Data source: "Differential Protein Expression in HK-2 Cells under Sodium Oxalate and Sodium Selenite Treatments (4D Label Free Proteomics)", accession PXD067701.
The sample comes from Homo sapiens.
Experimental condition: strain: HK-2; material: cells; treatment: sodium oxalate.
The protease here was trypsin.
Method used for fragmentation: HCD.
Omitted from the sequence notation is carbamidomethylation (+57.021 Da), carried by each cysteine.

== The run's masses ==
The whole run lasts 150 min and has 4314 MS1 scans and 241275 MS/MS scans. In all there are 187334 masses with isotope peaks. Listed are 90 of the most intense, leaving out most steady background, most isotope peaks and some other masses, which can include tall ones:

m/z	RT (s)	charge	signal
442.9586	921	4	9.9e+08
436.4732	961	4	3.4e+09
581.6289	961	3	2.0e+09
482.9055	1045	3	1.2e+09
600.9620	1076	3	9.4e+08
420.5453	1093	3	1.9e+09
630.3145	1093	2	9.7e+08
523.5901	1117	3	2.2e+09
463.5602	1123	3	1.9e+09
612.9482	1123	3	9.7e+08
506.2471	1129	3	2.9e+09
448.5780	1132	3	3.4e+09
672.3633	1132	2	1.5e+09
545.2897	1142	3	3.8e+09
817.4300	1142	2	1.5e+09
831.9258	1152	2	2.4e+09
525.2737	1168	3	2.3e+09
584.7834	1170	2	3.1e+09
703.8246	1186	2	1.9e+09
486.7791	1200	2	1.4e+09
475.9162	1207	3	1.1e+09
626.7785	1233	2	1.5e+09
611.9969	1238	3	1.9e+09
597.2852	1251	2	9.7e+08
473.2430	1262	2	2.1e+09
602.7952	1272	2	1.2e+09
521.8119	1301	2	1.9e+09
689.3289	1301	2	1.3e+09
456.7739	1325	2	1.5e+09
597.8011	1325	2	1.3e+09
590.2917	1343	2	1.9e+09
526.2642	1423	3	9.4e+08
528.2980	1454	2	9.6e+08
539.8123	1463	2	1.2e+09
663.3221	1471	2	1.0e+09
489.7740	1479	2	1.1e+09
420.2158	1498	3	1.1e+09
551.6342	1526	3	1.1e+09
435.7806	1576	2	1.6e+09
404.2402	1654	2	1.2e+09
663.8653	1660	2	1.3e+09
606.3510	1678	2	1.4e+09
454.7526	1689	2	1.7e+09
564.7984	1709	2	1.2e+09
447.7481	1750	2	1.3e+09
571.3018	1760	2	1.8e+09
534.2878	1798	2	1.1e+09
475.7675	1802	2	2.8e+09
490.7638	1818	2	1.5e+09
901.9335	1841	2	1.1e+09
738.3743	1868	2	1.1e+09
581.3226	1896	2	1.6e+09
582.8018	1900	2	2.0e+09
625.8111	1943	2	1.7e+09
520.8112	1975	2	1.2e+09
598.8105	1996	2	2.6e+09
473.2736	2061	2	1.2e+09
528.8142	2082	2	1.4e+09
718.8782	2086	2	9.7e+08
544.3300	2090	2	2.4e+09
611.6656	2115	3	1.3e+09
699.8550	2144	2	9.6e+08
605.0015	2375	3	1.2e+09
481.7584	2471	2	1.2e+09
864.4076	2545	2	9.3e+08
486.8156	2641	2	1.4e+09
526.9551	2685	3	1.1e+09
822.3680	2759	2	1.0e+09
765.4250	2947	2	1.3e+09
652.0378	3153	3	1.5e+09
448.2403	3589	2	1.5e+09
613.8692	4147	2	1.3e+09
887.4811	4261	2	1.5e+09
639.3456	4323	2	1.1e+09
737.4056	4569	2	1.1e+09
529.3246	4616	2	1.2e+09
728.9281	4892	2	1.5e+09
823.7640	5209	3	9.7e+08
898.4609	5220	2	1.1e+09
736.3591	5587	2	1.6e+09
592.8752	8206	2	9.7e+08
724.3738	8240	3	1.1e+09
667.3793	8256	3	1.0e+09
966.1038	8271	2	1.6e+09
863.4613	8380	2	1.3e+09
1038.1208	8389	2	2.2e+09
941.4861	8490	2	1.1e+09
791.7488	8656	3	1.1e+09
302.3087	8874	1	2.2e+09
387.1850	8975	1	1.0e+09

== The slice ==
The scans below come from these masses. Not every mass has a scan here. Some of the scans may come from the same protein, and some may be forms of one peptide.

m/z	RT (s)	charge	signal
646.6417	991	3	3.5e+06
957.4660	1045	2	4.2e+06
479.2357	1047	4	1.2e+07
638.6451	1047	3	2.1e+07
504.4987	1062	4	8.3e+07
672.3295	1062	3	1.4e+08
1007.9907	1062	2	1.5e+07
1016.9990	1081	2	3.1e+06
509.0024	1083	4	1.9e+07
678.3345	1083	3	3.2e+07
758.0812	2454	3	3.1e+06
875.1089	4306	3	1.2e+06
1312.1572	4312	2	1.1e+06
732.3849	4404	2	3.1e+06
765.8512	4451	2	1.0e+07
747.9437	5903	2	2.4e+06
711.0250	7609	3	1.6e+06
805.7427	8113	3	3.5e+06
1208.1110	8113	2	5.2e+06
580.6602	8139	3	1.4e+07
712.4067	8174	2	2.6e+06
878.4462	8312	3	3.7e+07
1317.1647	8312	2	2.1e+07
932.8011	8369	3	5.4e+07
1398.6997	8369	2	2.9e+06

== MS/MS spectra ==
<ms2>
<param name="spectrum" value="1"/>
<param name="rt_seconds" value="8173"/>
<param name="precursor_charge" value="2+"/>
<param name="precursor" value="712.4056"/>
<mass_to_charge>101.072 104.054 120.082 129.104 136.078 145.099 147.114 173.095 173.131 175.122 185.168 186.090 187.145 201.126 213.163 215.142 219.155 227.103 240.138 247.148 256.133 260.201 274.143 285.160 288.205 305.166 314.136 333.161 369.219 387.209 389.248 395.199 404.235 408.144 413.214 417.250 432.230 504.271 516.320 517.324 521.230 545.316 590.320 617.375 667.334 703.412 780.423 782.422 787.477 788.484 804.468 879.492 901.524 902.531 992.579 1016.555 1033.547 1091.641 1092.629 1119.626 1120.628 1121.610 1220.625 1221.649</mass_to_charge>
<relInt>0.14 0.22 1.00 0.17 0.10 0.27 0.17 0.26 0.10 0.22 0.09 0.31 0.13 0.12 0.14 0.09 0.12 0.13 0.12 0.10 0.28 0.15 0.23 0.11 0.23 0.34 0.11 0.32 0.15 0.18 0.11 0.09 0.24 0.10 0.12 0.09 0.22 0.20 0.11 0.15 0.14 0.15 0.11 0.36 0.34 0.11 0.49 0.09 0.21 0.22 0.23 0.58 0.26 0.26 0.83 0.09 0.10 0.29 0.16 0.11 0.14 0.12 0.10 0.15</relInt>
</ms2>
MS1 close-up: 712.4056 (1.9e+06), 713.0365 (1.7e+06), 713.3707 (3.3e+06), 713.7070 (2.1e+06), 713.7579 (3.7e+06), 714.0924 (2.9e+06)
Matched peaks: y1 = 147.114, y2 = 260.201, y3 = 389.248, y4 = 504.271, y5 = 667.334, y6 = 780.423, y7 = 879.492, y8 = 992.579, y9 = 1091.641, b3 = 186.090, b4 = 333.161, b5 = 432.230, b6 = 545.316, y1-H2O = 129.104, b9-H2O = 902.531, a4 = 305.166, a5 = 404.235, int VL-CO = 185.168, int VL = 213.163, int FV = 247.148, int YDE = 408.144, int LYDE = 521.230, immonium F = 120.082, immonium Y = 136.078
Peptide call: GGAFVLVLYDEIK
Confidence in the match: low
Close rivals: GGAFVLVLYDELK [low]
Source protein: ADP/ATP translocase 2 (SLC25A5, P05141) (or a close relative)

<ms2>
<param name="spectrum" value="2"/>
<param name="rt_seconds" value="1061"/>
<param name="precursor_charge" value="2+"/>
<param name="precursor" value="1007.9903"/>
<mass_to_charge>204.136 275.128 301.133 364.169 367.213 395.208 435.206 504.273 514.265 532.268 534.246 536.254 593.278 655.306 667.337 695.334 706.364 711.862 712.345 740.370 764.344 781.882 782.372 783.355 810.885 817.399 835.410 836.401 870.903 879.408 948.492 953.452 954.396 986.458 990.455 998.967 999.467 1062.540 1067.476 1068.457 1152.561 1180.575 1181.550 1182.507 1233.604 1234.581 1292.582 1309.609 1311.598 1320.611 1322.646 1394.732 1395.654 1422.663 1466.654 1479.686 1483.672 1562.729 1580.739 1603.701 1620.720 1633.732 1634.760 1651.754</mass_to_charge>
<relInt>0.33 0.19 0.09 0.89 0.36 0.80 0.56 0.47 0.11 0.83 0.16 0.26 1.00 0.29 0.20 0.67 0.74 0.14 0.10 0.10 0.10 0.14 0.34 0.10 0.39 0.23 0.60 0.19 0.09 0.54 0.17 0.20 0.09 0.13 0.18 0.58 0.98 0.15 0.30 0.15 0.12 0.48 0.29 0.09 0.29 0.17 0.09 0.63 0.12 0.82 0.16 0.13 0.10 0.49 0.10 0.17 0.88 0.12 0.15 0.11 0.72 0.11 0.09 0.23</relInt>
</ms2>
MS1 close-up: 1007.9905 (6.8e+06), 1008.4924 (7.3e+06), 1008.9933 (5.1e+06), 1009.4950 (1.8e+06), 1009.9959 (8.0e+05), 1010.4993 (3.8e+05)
Matched peaks: y2 = 204.136, y3 = 364.169, y4 = 435.206, y5 = 536.254, y6 = 593.278, y7 = 706.364, y8 = 835.410, y9 = 948.492, y10 = 1062.540, y12 = 1233.604, y13 = 1320.611, y15++ = 810.885, y16++ = 879.408, b4 = 395.208, b5 = 532.268, b6 = 695.334, b7 = 782.372, b10 = 1067.476, b10++ = 534.246, b11 = 1180.575, b12 = 1309.609, b12++ = 655.306, b14++ = 740.370, b15 = 1580.739, y8-H2O = 817.399, y14-NH3 = 1466.654, y16-NH3++ = 870.903, b5-H2O = 514.265, b7-H2O = 764.344, b12-NH3 = 1292.582, b15-H2O = 1562.729, b15-H2O++ = 781.882, b16-NH3 = 1634.760, a4 = 367.213, a5 = 504.273, a6 = 667.337, a11 = 1152.561, precursor-H2O++ = 998.967, precursor-NH3++ = 999.467, int HH = 275.128, int HY = 301.133
Peptide call: TGVHHYSGNNIELGTACGK
Confidence in the match: very high
Source protein: Large ribosomal subunit protein eL30 (RPL30, P62888)

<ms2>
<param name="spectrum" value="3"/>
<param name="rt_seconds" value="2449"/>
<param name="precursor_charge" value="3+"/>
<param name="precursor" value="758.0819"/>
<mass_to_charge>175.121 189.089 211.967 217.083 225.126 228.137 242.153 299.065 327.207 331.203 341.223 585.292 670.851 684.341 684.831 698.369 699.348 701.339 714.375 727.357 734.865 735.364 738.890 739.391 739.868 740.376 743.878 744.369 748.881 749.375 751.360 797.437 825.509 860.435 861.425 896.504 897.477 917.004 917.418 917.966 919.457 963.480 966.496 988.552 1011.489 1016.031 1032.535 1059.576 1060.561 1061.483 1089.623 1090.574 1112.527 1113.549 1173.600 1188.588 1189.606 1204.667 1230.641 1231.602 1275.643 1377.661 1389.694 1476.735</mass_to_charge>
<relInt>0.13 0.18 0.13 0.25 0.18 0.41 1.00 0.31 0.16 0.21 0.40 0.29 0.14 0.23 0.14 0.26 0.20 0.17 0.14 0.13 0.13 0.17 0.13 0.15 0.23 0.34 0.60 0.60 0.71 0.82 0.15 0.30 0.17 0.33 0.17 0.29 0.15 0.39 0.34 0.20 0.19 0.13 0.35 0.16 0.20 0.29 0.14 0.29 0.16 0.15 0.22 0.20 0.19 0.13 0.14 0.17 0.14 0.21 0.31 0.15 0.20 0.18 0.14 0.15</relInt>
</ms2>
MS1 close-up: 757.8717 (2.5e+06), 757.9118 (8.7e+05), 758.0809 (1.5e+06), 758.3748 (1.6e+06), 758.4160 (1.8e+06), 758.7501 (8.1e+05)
Matched peaks: y3 = 331.203, y8 = 825.509, y9 = 988.552, y10 = 1089.623, y11 = 1204.667, y13 = 1389.694, y14 = 1476.735, y14++ = 738.890, y16++ = 860.435, y18++ = 966.496, y19++ = 1016.031, b2 = 242.153, b3 = 341.223, b2-NH3 = 225.126, int QVV = 327.207, y14++ isotope = 739.391
Peptide call: LQVVLNESNADTYAGRPLPSK
Confidence in the match: high
Source protein: Structural maintenance of chromosomes flexible hinge domain-containing protein 1 (SMCHD1, A6NHR9)

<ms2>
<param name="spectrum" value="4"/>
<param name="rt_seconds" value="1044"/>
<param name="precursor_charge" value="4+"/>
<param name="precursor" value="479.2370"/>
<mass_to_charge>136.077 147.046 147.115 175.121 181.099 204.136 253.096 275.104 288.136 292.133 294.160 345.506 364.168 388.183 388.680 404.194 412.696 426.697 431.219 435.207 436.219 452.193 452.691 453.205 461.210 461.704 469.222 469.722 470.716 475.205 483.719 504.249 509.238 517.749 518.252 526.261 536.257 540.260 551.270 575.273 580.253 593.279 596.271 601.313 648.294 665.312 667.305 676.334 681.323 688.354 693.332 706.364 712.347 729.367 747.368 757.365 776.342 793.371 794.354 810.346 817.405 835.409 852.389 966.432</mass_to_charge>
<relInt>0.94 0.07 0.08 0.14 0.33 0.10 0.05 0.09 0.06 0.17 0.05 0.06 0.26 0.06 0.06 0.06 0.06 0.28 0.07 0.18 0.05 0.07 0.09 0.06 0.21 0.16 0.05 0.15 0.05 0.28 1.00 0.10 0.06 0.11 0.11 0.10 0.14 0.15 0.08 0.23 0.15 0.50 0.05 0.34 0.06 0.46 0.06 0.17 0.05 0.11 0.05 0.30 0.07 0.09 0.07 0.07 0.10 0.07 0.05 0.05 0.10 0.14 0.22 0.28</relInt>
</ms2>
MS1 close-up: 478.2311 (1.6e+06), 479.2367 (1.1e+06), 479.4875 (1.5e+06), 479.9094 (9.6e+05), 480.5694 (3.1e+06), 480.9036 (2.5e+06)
Relative to scan 2, this peptide measures about 101.05 Da lighter. The peaks in common include scan 2's y2, y3, y4, y5, y6, y7 and y8. Moved by the same mass, divided by the ion's charge: scan 2's b4 to 294.160 (b3 here), b5 to 431.219 (b4 here), b7 to 681.323 (b6 here), b10 to 966.432 (b9 here), b10++ to 483.719 (b9++ here).
Matched peaks: y1 = 147.115, y2 = 204.136, y3 = 364.168, y4 = 435.207, y5 = 536.257, y6 = 593.279, y7 = 706.364, y8 = 835.409, b3 = 294.160, b4 = 431.219, b6 = 681.323, b8 = 852.389, b8++ = 426.697, b9 = 966.432, b9++ = 483.719, b10++ = 540.260, y6-H2O = 575.273, y6-H2O++ = 288.136, y7-H2O = 688.354, y8-H2O = 817.405, b9-NH3++ = 475.205, b11-NH3++ = 596.271, immonium Y = 136.077
Peptide call: GVHHYSGNNIELGTACGK
Confidence in the match: very high
Source protein: Large ribosomal subunit protein eL30 (RPL30, P62888)

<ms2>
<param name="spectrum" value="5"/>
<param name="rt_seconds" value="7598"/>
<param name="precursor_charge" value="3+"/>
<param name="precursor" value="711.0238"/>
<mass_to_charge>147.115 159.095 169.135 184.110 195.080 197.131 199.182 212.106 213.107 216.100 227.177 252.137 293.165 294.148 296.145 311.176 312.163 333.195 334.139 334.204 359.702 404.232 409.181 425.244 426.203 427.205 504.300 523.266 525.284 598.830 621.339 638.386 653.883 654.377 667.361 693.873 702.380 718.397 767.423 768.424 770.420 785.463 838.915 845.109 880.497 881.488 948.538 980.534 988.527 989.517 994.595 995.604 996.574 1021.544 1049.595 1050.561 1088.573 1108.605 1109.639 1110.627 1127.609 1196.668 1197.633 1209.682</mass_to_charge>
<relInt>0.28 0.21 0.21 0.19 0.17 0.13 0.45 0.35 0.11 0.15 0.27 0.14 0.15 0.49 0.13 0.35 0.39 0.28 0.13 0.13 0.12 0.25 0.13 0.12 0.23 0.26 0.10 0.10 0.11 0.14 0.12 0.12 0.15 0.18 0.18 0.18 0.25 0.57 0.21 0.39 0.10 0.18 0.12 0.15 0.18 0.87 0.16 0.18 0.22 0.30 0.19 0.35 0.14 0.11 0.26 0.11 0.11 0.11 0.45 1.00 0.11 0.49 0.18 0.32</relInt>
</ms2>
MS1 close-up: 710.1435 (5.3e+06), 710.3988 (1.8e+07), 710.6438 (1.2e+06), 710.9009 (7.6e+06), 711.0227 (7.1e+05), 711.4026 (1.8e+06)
Matched peaks: y5 = 621.339, y5++ = 311.176, y6 = 718.397, y6++ = 359.702, y8 = 980.534, y9 = 1127.609, b3 = 216.100
Peptide call: ASGGAAGATSLCFVYPLDFAR
Confidence in the match: low
Source protein: ADP/ATP translocase 2 (SLC25A5, P05141) (or a close relative), if the peptide is right

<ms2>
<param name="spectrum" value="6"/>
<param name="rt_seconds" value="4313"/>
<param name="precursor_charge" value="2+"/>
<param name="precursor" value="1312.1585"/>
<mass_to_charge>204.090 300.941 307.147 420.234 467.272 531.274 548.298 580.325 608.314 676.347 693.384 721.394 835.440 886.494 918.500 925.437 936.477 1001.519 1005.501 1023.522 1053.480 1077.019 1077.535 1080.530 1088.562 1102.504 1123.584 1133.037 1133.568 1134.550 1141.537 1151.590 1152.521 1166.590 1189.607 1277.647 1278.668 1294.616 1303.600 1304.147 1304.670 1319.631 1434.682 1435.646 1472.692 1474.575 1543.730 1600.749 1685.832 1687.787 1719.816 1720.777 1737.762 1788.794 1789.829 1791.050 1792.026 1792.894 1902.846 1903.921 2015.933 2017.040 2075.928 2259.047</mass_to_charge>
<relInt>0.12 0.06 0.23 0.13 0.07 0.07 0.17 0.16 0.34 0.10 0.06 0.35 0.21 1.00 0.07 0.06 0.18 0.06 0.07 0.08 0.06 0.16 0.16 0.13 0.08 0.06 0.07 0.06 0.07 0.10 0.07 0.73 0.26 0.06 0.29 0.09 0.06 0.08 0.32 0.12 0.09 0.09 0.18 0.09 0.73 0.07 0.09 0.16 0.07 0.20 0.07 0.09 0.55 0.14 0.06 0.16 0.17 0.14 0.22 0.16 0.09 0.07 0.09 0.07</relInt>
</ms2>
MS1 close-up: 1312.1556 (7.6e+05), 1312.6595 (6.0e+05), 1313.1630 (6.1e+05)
Matched peaks: y2 = 307.147, y3 = 420.234, y5 = 676.347, y7 = 886.494, y8 = 1001.519, y10 = 1189.607, y13 = 1472.692, y14 = 1543.730, y15 = 1600.749, y16 = 1687.787, y19 = 2015.933, y20++ = 1077.019, y21++ = 1141.537, b5 = 608.314, b6 = 721.394, b7 = 835.440, b8 = 936.477, b9 = 1023.522, b10 = 1080.530, b11 = 1151.590, b14 = 1434.682, b17 = 1737.762, y21-NH3++ = 1133.037, b9-H2O = 1005.501, b11-H2O = 1133.568, b11-NH3 = 1134.550, b17-H2O = 1719.816, b17-NH3 = 1720.777, a11 = 1123.584, precursor-NH3++ = 1303.600
Peptide call: DIIEHLNTSGAPADTSDPLQQICK
Confidence in the match: very high
Source protein: Nuclear pore glycoprotein p62 (NUP62, P37198)

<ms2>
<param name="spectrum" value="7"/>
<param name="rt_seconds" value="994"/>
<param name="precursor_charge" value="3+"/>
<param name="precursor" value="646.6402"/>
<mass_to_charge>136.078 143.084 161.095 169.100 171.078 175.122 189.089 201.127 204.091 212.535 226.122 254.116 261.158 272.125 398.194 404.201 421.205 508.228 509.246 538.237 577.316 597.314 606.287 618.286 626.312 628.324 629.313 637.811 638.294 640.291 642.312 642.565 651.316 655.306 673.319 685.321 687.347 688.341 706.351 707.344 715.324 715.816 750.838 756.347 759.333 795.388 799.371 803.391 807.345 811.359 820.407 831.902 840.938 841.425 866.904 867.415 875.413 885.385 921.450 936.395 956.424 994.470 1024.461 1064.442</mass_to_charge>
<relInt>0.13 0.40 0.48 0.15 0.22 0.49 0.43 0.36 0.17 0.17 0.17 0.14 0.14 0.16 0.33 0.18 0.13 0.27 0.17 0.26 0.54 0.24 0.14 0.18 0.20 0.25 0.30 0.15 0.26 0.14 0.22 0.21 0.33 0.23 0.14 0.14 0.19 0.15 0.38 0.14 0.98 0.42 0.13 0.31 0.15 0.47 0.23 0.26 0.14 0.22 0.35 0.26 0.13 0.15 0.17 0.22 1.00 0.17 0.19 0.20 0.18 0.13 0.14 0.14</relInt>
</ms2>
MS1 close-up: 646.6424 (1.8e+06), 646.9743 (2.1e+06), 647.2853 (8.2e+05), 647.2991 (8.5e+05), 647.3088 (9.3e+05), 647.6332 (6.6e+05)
Matched peaks: y2 = 261.158, y4 = 508.228, y5 = 655.306, y6 = 756.347, y7 = 885.385, y8 = 956.424, y14++ = 803.391, y15++ = 831.902, y16++ = 875.413, b2 = 189.089, b13++ = 642.312, y16-NH3++ = 866.904, b2-H2O = 171.078, b14-NH3++ = 707.344, b15-NH3++ = 750.838, a2 = 161.095
Peptide call: STSGNRPPANAETFSCNK
Confidence in the match: very high
Source protein: Structural maintenance of chromosomes flexible hinge domain-containing protein 1 (SMCHD1, A6NHR9)

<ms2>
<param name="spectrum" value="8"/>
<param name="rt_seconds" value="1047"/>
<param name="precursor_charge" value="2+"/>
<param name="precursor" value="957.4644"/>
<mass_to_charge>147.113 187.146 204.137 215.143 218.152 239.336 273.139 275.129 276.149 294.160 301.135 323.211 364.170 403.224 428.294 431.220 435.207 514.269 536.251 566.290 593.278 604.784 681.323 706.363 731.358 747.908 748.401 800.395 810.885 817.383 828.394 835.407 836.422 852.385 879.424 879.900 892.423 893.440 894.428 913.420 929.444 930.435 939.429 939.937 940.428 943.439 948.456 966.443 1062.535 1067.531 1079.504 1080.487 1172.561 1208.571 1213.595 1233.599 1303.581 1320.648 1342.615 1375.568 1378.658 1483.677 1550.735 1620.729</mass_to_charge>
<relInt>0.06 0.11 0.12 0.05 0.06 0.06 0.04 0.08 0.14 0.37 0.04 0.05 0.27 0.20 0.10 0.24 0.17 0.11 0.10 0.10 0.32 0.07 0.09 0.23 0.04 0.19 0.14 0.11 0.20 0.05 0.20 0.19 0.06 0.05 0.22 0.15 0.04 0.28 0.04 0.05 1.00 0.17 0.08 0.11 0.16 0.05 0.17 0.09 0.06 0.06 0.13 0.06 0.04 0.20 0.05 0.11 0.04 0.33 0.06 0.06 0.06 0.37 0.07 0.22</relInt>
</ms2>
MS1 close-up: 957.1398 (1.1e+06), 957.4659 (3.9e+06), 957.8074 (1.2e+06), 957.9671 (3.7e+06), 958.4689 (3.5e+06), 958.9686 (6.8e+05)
Same neutral mass as scan 4, at another charge and at about the same time. Shared peaks include scan 4's y1, y2, y3, y4, y5, y6, y7 and y8.
Matched peaks: y1 = 147.113, y2 = 204.137, y3 = 364.170, y4 = 435.207, y5 = 536.251, y6 = 593.278, y7 = 706.363, y8 = 835.407, y10 = 1062.535, y12 = 1233.599, y13 = 1320.648, y15++ = 810.885, y16++ = 879.424, b3 = 294.160, b4 = 431.220, b6 = 681.323, b8 = 852.385, b10 = 1079.504, b11 = 1208.571, b11++ = 604.784, b13 = 1378.658, b15 = 1550.735, b3-H2O = 276.149, b14-H2O++ = 731.358, a4 = 403.224, precursor-H2O++ = 948.456, int HY-CO = 273.139, int HH = 275.129, int HY = 301.135
Peptide call: GVHHYSGNNIELGTACGK
Confidence in the match: very high
Source protein: Large ribosomal subunit protein eL30 (RPL30, P62888)

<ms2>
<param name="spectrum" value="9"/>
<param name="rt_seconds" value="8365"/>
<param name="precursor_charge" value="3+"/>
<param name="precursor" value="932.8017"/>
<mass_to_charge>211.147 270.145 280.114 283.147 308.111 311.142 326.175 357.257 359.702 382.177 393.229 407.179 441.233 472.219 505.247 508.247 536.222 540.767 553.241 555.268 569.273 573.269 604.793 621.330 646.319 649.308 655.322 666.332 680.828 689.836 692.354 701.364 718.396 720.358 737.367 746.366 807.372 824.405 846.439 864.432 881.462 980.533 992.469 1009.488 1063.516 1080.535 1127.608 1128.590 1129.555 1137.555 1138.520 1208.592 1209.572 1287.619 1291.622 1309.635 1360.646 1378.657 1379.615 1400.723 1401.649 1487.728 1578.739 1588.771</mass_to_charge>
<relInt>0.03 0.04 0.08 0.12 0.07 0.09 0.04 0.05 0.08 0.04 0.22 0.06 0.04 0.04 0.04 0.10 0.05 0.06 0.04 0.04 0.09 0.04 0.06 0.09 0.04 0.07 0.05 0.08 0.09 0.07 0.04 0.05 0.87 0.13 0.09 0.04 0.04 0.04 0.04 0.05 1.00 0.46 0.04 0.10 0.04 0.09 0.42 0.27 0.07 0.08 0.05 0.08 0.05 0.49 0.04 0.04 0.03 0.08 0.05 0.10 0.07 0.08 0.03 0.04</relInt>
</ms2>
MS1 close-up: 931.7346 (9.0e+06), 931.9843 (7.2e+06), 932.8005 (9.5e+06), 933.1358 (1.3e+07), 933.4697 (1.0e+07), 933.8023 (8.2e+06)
Matched peaks: y3 = 393.229, y4 = 508.247, y5 = 621.330, y6 = 718.396, y6++ = 359.702, y7 = 881.462, y7++ = 441.233, y8 = 980.533, y9 = 1127.608, y10 = 1287.619, y11 = 1400.723, y12 = 1487.728, y13 = 1588.771, b2 = 311.142, b3 = 382.177, b5 = 553.241, b6 = 666.332, b7 = 737.367, b8 = 824.405, b11 = 1009.488, b12 = 1080.535, b13 = 1137.555, b14 = 1208.592, b15 = 1309.635, y6-NH3 = 701.364, y7-NH3 = 864.432, y11-NH3++ = 692.354, b5-NH3 = 536.222, b6-NH3 = 649.308, b8-NH3 = 807.372, b11-NH3 = 992.469, b12-NH3 = 1063.516, b15-H2O = 1291.622, b16-H2O = 1378.657, b16-NH3 = 1379.615, a2 = 283.147, int PL = 211.147, int CF-CO = 280.114, int CF = 308.111, int PLD = 326.175, int CFV = 407.179
Peptide call: YFAGNLASGGAAGATSLCFVYPLDFAR
Confidence in the match: very high
Source protein: ADP/ATP translocase 2 (SLC25A5, P05141) (or a close relative)

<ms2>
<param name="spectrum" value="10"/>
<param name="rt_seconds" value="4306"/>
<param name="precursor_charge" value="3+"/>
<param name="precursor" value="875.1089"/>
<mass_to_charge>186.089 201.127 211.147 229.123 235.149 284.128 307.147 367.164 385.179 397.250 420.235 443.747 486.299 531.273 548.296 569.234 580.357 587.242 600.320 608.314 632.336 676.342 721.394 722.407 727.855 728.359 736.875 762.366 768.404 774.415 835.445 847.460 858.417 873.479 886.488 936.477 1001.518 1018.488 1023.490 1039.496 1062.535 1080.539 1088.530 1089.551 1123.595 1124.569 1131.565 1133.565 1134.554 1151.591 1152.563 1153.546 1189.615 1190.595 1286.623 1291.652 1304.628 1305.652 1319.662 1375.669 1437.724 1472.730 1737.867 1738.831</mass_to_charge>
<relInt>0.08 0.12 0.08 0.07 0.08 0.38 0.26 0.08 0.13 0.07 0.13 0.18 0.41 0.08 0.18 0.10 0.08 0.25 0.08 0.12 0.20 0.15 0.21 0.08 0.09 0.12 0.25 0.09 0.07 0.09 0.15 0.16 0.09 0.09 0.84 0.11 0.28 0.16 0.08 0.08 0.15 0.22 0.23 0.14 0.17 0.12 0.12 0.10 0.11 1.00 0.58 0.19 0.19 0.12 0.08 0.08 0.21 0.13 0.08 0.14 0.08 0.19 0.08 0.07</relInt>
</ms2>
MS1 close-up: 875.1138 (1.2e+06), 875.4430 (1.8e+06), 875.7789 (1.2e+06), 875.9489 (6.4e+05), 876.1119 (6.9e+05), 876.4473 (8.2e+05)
The same neutral mass as scan 6, at another charge and at about the same time. Shared peaks include that scan's b10, b11, y2, y3, y5, y7, y8 and y10.
Matched peaks: y2 = 307.147, y3 = 420.235, y4 = 548.296, y5 = 676.342, y7 = 886.488, y7++ = 443.747, y8 = 1001.518, y9 = 1088.530, y10 = 1189.615, y11 = 1304.628, y12 = 1375.669, y13 = 1472.730, y13++ = 736.875, b2 = 229.123, b5 = 608.314, b6 = 721.394, b7 = 835.445, b8 = 936.477, b10 = 1080.539, b11 = 1151.591, b13 = 1319.662, y4-NH3 = 531.273, y11-H2O = 1286.623, y13-H2O++ = 727.855, y13-NH3++ = 728.359, b10-H2O = 1062.535, b11-H2O = 1133.565, b11-NH3 = 1134.554, a2 = 201.127, int PL = 211.147, int PAD = 284.128
Peptide call: DIIEHLNTSGAPADTSDPLQQICK
Confidence in the match: very high
Source protein: Nuclear pore glycoprotein p62 (NUP62, P37198)

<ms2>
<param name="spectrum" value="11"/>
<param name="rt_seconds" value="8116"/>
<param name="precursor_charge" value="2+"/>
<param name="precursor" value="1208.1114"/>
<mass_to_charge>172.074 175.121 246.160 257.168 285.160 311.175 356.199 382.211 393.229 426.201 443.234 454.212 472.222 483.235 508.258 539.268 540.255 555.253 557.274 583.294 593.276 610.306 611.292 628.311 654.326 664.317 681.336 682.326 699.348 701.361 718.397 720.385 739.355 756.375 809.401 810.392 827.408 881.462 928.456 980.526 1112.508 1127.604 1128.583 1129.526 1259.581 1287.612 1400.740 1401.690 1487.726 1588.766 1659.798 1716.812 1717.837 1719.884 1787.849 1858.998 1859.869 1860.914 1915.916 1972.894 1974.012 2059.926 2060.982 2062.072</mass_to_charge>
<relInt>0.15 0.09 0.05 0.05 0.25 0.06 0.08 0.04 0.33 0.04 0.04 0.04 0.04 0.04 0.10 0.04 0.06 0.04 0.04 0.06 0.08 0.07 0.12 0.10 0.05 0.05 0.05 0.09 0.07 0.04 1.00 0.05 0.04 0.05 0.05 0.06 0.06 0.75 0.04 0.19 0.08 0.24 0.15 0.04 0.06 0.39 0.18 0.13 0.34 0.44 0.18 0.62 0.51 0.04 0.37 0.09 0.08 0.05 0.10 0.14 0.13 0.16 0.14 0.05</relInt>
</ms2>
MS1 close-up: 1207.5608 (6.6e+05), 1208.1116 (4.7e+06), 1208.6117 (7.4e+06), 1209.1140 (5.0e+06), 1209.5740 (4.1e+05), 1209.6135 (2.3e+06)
Relative to scan 9, the neutral mass is about 381.18 Da lighter. The peaks in common include scan 9's y6, y7, y8, y9, y10, y11, y12 and y13. Shifted by that mass: that scan's b6 to 285.160 (b3 here), b7 to 356.199 (b4 here), b8 to 443.234 (b5 here), b11 to 628.311 (b8 here), b12 to 699.348 (b9 here).
Matched peaks: y1 = 175.121, y2 = 246.160, y3 = 393.229, y4 = 508.258, y6 = 718.397, y7 = 881.462, y8 = 980.526, y9 = 1127.604, y10 = 1287.612, y11 = 1400.740, y12 = 1487.726, y13 = 1588.766, y14 = 1659.798, y18 = 1915.916, b2 = 172.074, b3 = 285.160, b4 = 356.199, b5 = 443.234, b7 = 557.274, b8 = 628.311, b9 = 699.348, b10 = 756.375, b11 = 827.408, b12 = 928.456, b14 = 1128.583, y6-NH3 = 701.361, b5-NH3 = 426.201, b7-H2O = 539.268, b7-NH3 = 540.255, b8-H2O = 610.306, b8-NH3 = 611.292, b9-H2O = 681.336, b9-NH3 = 682.326, b10-NH3 = 739.355, b11-H2O = 809.401, b11-NH3 = 810.392, a3 = 257.168
Peptide call: GNLASGGAAGATSLCFVYPLDFAR
Confidence in the match: very high
Source protein: ADP/ATP translocase 2 (SLC25A5, P05141) (or a close relative)

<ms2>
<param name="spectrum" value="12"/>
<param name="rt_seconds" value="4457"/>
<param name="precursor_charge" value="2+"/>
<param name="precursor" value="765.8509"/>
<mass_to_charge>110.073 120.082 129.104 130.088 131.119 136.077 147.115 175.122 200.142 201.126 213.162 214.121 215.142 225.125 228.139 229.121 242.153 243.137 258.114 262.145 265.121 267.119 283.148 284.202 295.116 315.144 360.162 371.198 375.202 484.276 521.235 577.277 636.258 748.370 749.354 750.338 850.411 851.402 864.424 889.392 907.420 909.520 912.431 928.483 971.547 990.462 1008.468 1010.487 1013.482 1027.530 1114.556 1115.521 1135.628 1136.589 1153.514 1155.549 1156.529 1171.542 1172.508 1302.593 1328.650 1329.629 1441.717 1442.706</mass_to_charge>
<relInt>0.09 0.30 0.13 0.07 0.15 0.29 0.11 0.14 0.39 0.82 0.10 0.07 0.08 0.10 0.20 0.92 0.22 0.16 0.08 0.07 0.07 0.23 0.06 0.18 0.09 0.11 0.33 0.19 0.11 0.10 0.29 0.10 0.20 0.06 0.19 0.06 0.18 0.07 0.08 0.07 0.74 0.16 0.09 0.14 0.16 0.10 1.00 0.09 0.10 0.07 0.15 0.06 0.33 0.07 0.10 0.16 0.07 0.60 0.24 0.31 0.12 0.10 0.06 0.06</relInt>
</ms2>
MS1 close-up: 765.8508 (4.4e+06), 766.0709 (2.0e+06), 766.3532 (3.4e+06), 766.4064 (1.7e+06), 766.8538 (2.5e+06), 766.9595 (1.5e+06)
Matched peaks: y1 = 175.122, y3 = 521.235, y4 = 636.258, y5 = 749.354, y7 = 907.420, y8 = 1008.468, y9 = 1171.542, y10 = 1302.593, b2 = 229.121, b3 = 360.162, y8-H2O = 990.462, y9-H2O = 1153.514, a2 = 201.126, int TL = 215.142, int YT = 265.121, int MY-CO = 267.119, int MY = 295.116, immonium Y = 136.077
Peptide call: DIMYTGTLDCWR
Confidence in the match: very high
Source protein: ADP/ATP translocase 2 (SLC25A5, P05141)

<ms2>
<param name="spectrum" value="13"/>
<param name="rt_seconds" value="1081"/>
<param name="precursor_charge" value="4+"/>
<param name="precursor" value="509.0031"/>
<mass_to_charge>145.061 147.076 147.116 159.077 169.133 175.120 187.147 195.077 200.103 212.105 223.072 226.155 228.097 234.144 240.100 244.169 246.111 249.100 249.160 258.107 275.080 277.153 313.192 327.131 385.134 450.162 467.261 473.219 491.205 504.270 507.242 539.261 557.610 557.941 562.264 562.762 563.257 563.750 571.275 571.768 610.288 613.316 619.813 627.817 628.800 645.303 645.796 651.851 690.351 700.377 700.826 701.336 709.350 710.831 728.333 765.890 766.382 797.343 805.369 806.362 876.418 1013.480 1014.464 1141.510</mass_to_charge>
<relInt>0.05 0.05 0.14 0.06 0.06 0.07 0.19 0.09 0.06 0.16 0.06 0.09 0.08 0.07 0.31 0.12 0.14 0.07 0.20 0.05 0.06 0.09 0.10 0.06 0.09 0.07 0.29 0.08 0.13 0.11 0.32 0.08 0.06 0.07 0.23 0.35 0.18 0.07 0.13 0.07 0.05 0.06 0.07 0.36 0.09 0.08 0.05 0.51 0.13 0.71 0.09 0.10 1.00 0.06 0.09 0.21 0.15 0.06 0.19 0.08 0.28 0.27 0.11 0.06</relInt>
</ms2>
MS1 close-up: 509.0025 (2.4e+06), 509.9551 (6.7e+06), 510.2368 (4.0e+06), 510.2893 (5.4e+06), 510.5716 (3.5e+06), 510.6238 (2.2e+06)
Matched peaks: y1 = 147.116, y5 = 690.351, y6 = 805.369, y7 = 876.418, y8 = 1013.480, y8++ = 507.242, y9++ = 571.275, y10++ = 627.817, y11++ = 709.350, y12++ = 765.890, b2 = 258.107, y9-H2O++ = 562.264, y9-NH3++ = 562.762, y11-NH3++ = 700.826, b2-H2O = 240.100, b3-H2O = 327.131, b4-NH3 = 385.134, b13-NH3++ = 728.333, int SG = 145.061, int GT = 159.077, int SGT = 246.111
Peptide call: EQSGTIYLQHADEEREK
Confidence in the match: very high
Source protein: Nuclear pore glycoprotein p62 (NUP62, P37198)

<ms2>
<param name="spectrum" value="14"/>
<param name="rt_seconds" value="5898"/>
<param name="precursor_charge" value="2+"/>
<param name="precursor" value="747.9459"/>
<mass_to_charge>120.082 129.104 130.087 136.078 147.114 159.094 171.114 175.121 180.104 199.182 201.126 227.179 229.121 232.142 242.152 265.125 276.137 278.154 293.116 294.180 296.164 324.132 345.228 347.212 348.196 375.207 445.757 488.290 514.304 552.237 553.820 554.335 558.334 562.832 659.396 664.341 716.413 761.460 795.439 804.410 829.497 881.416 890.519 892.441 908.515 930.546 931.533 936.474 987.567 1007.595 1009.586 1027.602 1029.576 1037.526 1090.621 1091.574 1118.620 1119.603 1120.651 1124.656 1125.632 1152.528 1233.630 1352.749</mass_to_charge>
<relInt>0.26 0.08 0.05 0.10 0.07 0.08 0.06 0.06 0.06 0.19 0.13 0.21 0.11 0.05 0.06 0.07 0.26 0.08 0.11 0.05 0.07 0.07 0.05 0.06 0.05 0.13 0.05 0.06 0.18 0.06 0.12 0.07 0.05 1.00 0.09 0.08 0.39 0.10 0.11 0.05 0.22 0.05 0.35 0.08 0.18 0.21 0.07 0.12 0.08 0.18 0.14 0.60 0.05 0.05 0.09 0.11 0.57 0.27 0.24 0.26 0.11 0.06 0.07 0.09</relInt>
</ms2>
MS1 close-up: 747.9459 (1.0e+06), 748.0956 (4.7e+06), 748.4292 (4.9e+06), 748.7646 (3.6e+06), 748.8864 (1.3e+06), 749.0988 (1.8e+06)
Matched peaks: y1 = 147.114, y6 = 795.439, y7 = 908.515, y8 = 1007.595, y9 = 1120.651, b3 = 276.137, b4 = 375.207, b5 = 488.290, y1-H2O = 129.104, y1-NH3 = 130.087, y7-H2O = 890.519, y7-H2O++ = 445.757, a4 = 347.212, immonium F = 120.082, immonium Y = 136.078
Peptide call: GAFVLVLYDEIKK
Confidence in the match: low
Close rivals: GAFVLVLYDELKK [low]
Source protein: ADP/ATP translocase 2 (SLC25A5, P05141) (or a close relative)

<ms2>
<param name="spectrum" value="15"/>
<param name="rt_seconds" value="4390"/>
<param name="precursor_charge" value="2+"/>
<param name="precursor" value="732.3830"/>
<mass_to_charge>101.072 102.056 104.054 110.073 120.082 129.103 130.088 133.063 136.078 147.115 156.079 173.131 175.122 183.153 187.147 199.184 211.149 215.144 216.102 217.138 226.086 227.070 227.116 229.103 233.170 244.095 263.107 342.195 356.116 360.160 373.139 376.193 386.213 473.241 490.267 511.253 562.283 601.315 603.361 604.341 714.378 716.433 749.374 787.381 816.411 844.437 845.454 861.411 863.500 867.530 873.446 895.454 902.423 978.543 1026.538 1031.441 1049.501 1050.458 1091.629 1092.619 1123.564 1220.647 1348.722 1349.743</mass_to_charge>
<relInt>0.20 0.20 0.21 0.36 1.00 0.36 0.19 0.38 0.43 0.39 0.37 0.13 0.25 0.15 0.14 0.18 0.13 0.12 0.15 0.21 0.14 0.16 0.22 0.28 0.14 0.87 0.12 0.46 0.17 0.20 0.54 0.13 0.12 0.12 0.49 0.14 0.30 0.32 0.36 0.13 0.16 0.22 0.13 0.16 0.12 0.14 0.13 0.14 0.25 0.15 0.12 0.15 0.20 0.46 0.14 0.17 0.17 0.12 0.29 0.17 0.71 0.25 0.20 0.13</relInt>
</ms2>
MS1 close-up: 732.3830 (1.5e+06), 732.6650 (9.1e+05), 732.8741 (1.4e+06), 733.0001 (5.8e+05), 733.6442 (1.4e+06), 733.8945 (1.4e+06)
Matched peaks: y1 = 147.115, y4 = 490.267, y5 = 603.361, y6 = 716.433, y7 = 863.500, y8 = 978.543, y9 = 1091.629, y10 = 1220.647, y11 = 1348.722, b2 = 244.095, b3 = 373.139, b7 = 861.411, y1-H2O = 129.103, y1-NH3 = 130.088, y3-NH3 = 386.213, y4-NH3 = 473.241, b2-H2O = 226.086, b2-NH3 = 227.070, b3-NH3 = 356.116, a2 = 216.102, int LDF = 376.193, immonium Q = 101.072, immonium E = 102.056, immonium F = 120.082
Peptide call: DQELDFILSQQK
Confidence in the match: very high
Source protein: Nuclear pore glycoprotein p62 (NUP62, P37198)

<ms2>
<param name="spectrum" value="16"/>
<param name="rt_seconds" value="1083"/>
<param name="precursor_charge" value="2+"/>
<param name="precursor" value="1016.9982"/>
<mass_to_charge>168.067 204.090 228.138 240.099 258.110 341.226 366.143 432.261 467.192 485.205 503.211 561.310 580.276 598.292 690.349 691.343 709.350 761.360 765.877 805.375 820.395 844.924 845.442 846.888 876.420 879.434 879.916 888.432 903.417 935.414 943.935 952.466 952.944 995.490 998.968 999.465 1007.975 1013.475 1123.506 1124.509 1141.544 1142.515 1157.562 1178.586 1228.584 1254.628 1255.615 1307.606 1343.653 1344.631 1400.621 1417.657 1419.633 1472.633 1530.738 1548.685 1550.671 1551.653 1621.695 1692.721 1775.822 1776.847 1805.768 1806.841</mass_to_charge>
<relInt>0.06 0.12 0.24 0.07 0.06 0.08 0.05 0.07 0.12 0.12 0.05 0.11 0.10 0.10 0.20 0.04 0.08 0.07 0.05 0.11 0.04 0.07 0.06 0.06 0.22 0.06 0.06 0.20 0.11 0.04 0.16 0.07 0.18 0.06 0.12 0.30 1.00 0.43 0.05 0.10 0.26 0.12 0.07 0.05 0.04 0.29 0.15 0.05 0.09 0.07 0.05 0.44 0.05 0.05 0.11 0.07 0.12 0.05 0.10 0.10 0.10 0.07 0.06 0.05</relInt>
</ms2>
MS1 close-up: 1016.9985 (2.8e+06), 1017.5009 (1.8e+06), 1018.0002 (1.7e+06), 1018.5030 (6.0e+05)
The same neutral mass as scan 13, at another charge and at about the same time. Shared peaks include scan 13's b2, y5, y6, y7, y8, y11++ and y12++.
Matched peaks: y3 = 432.261, y4 = 561.310, y5 = 690.349, y6 = 805.375, y7 = 876.420, y8 = 1013.475, y9 = 1141.544, y10 = 1254.628, y11 = 1417.657, y11++ = 709.350, y12 = 1530.738, y12++ = 765.877, y14++ = 844.924, y15 = 1775.822, y15++ = 888.432, y16++ = 952.466, b2 = 258.110, b5 = 503.211, b10 = 1157.562, b11 = 1228.584, b12 = 1343.653, b16++ = 943.935, y9-H2O = 1123.506, y9-NH3 = 1124.509, y11-NH3 = 1400.621, y15-H2O++ = 879.434, y15-NH3++ = 879.916, b2-H2O = 240.099, b5-H2O = 485.205, b6-H2O = 598.292, b7-H2O = 761.360, b16-NH3++ = 935.414, precursor-H2O++ = 1007.975
Peptide call: EQSGTIYLQHADEEREK
Confidence in the match: very high
Source protein: Nuclear pore glycoprotein p62 (NUP62, P37198)

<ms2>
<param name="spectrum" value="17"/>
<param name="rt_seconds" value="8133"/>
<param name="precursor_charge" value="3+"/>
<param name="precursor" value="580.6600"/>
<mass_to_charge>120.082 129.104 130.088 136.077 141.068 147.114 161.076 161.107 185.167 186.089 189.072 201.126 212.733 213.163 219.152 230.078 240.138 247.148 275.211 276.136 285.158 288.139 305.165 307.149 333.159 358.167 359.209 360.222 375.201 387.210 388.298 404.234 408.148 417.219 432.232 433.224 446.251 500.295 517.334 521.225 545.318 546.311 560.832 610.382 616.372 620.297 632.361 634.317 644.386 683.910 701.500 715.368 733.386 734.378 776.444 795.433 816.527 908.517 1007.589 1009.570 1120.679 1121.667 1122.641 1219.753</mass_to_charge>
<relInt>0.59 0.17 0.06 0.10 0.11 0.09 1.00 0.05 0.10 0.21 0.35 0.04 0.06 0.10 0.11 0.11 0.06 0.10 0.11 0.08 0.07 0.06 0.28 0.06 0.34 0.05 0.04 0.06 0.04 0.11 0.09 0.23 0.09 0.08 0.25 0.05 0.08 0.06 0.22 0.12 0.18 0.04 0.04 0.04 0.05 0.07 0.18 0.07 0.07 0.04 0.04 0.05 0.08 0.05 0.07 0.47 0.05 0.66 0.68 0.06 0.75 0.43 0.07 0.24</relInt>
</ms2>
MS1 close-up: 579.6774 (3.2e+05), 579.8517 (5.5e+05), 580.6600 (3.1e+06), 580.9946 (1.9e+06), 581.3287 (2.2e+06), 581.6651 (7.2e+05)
Matched peaks: y1 = 147.114, y2 = 275.211, y3 = 388.298, y4 = 517.334, y5 = 632.361, y6 = 795.433, y7 = 908.517, y8 = 1007.589, y9 = 1120.679, y9++ = 560.832, y10 = 1219.753, y10++ = 610.382, y11++ = 683.910, y14++ = 776.444, b2 = 189.072, b6 = 521.225, b7 = 620.297, b8 = 733.386, y1-H2O = 129.104, y1-NH3 = 130.088, y7-NH3++ = 446.251, b8-H2O = 715.368, a2 = 161.076, int VL-CO = 185.167, int GGA = 186.089, int VL = 213.163, int FV-CO = 219.152, int FV = 247.148, int GAF = 276.136, int GGAF = 333.159, int DEI = 358.167, int YDE = 408.148, immonium F = 120.082, immonium Y = 136.077
Peptide call: GMGGAFVLVLYDEIKK
Confidence in the match: moderate
Close rivals: GMGGAFVLVLYDELKK [very low]
Source protein: ADP/ATP translocase 2 (SLC25A5, P05141) (or a close relative)

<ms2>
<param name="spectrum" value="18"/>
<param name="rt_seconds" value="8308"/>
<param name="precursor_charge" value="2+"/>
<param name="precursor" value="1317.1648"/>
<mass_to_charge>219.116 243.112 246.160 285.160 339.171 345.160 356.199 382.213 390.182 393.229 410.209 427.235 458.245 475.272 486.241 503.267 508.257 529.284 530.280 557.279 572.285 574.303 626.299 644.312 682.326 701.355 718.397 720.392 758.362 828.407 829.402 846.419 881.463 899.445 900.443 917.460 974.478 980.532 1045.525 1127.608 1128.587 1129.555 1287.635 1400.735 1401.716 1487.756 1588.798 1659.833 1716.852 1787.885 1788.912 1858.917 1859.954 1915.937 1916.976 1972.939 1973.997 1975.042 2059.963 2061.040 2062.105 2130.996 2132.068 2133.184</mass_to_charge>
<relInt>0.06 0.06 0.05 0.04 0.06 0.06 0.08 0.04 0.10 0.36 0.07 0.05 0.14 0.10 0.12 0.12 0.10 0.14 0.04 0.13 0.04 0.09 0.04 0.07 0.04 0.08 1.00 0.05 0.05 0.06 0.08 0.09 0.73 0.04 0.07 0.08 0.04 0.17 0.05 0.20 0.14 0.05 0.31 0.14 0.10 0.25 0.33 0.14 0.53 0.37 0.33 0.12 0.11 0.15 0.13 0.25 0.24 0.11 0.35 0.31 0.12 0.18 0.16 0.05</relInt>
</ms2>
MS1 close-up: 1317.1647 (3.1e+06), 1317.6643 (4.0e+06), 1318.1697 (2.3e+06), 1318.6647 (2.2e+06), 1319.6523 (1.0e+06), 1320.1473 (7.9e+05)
Against scan 9, this peptide measures about 163.07 Da lighter. Recurring here: that scan's y6, y7, y8, y9, y10, y11, y12 and y13. Shifted by that mass: that scan's b3 to 219.116 (b2 here), b5 to 390.182 (b4 here), b6 to 503.267 (b5 here), b7 to 574.303 (b6 here), b11 to 846.419 (b10 here).
Matched peaks: y2 = 246.160, y3 = 393.229, y4 = 508.257, y6 = 718.397, y7 = 881.463, y8 = 980.532, y9 = 1127.608, y10 = 1287.635, y11 = 1400.735, y12 = 1487.756, y13 = 1588.798, y14 = 1659.833, y15 = 1716.852, y16 = 1787.885, y17 = 1858.917, b2 = 219.116, b4 = 390.182, b5 = 503.267, b6 = 574.303, b10 = 846.419, b11 = 917.460, b12 = 974.478, b13 = 1045.525, b20 = 1915.937, b5-NH3 = 486.241, b6-NH3 = 557.279, b7-NH3 = 644.312, b9-NH3 = 758.362, b10-H2O = 828.407, b10-NH3 = 829.402, b11-H2O = 899.445, b11-NH3 = 900.443, b14-NH3 = 1129.555, a5 = 475.272, int AGN = 243.112, int GNL = 285.160, int AGNL = 356.199, int FVY = 410.209
Peptide call: FAGNLASGGAAGATSLCFVYPLDFAR
Confidence in the match: very high
Source protein: ADP/ATP translocase 2 (SLC25A5, P05141) (or a close relative)

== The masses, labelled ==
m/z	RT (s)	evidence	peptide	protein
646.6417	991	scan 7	STSGNRPPANAETFSCNK	SMCHD1
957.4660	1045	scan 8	GVHHYSGNNIELGTACGK	RPL30
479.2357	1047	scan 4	GVHHYSGNNIELGTACGK	RPL30
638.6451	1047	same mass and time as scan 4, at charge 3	GVHHYSGNNIELGTACGK	RPL30
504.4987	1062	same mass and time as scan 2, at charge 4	TGVHHYSGNNIELGTACGK	RPL30
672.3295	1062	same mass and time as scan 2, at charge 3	TGVHHYSGNNIELGTACGK	RPL30
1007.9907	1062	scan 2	TGVHHYSGNNIELGTACGK	RPL30
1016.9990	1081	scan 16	EQSGTIYLQHADEEREK	NUP62
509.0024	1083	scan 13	EQSGTIYLQHADEEREK	NUP62
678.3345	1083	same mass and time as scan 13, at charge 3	EQSGTIYLQHADEEREK	NUP62
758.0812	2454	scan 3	LQVVLNESNADTYAGRPLPSK	SMCHD1
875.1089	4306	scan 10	DIIEHLNTSGAPADTSDPLQQICK	NUP62
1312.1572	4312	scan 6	DIIEHLNTSGAPADTSDPLQQICK	NUP62
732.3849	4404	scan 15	DQELDFILSQQK	NUP62
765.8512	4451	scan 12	DIMYTGTLDCWR	SLC25A5
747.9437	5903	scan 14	GAFVLVLYDEIKK (I or L uncertain)	SLC25A5 (or a close relative)
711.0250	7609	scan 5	ASGGAAGATSLCFVYPLDFAR (uncertain)	SLC25A5 (or a close relative), if the peptide is right
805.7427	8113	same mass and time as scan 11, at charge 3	GNLASGGAAGATSLCFVYPLDFAR	SLC25A5 (or a close relative)
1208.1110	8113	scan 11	GNLASGGAAGATSLCFVYPLDFAR	SLC25A5 (or a close relative)
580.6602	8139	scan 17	GMGGAFVLVLYDEIKK (I or L uncertain)	SLC25A5 (or a close relative)
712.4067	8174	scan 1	GGAFVLVLYDEIK (I or L uncertain)	SLC25A5 (or a close relative)
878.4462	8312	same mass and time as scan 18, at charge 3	FAGNLASGGAAGATSLCFVYPLDFAR	SLC25A5 (or a close relative)
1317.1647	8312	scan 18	FAGNLASGGAAGATSLCFVYPLDFAR	SLC25A5 (or a close relative)
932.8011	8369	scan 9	YFAGNLASGGAAGATSLCFVYPLDFAR	SLC25A5 (or a close relative)
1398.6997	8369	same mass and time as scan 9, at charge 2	YFAGNLASGGAAGATSLCFVYPLDFAR	SLC25A5 (or a close relative)

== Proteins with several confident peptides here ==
- Scans 1, 9, 11, 12, 14, 17 and 18: 7 peptides of ADP/ATP translocase 2 (SLC25A5, P05141). These scans cover residues 112-138, 248-259 and 281-296 of its 298 residues. 6 of the peptides could also come from a close relative. Scan 5 may belong here too.
- Scans 2, 4 and 8: 2 peptides of Large ribosomal subunit protein eL30 (RPL30, P62888). These scans cover residues 69-87 of its 115 residues.
- Scans 3 and 7: 2 peptides of Structural maintenance of chromosomes flexible hinge domain-containing protein 1 (SMCHD1, A6NHR9). These scans cover residues 792-812 and 1418-1435 of its 2005 residues.
- Scans 6, 10, 13, 15 and 16: 3 peptides of Nuclear pore glycoprotein p62 (NUP62, P37198). These scans cover residues 390-401, 416-432 and 453-476 of its 522 residues.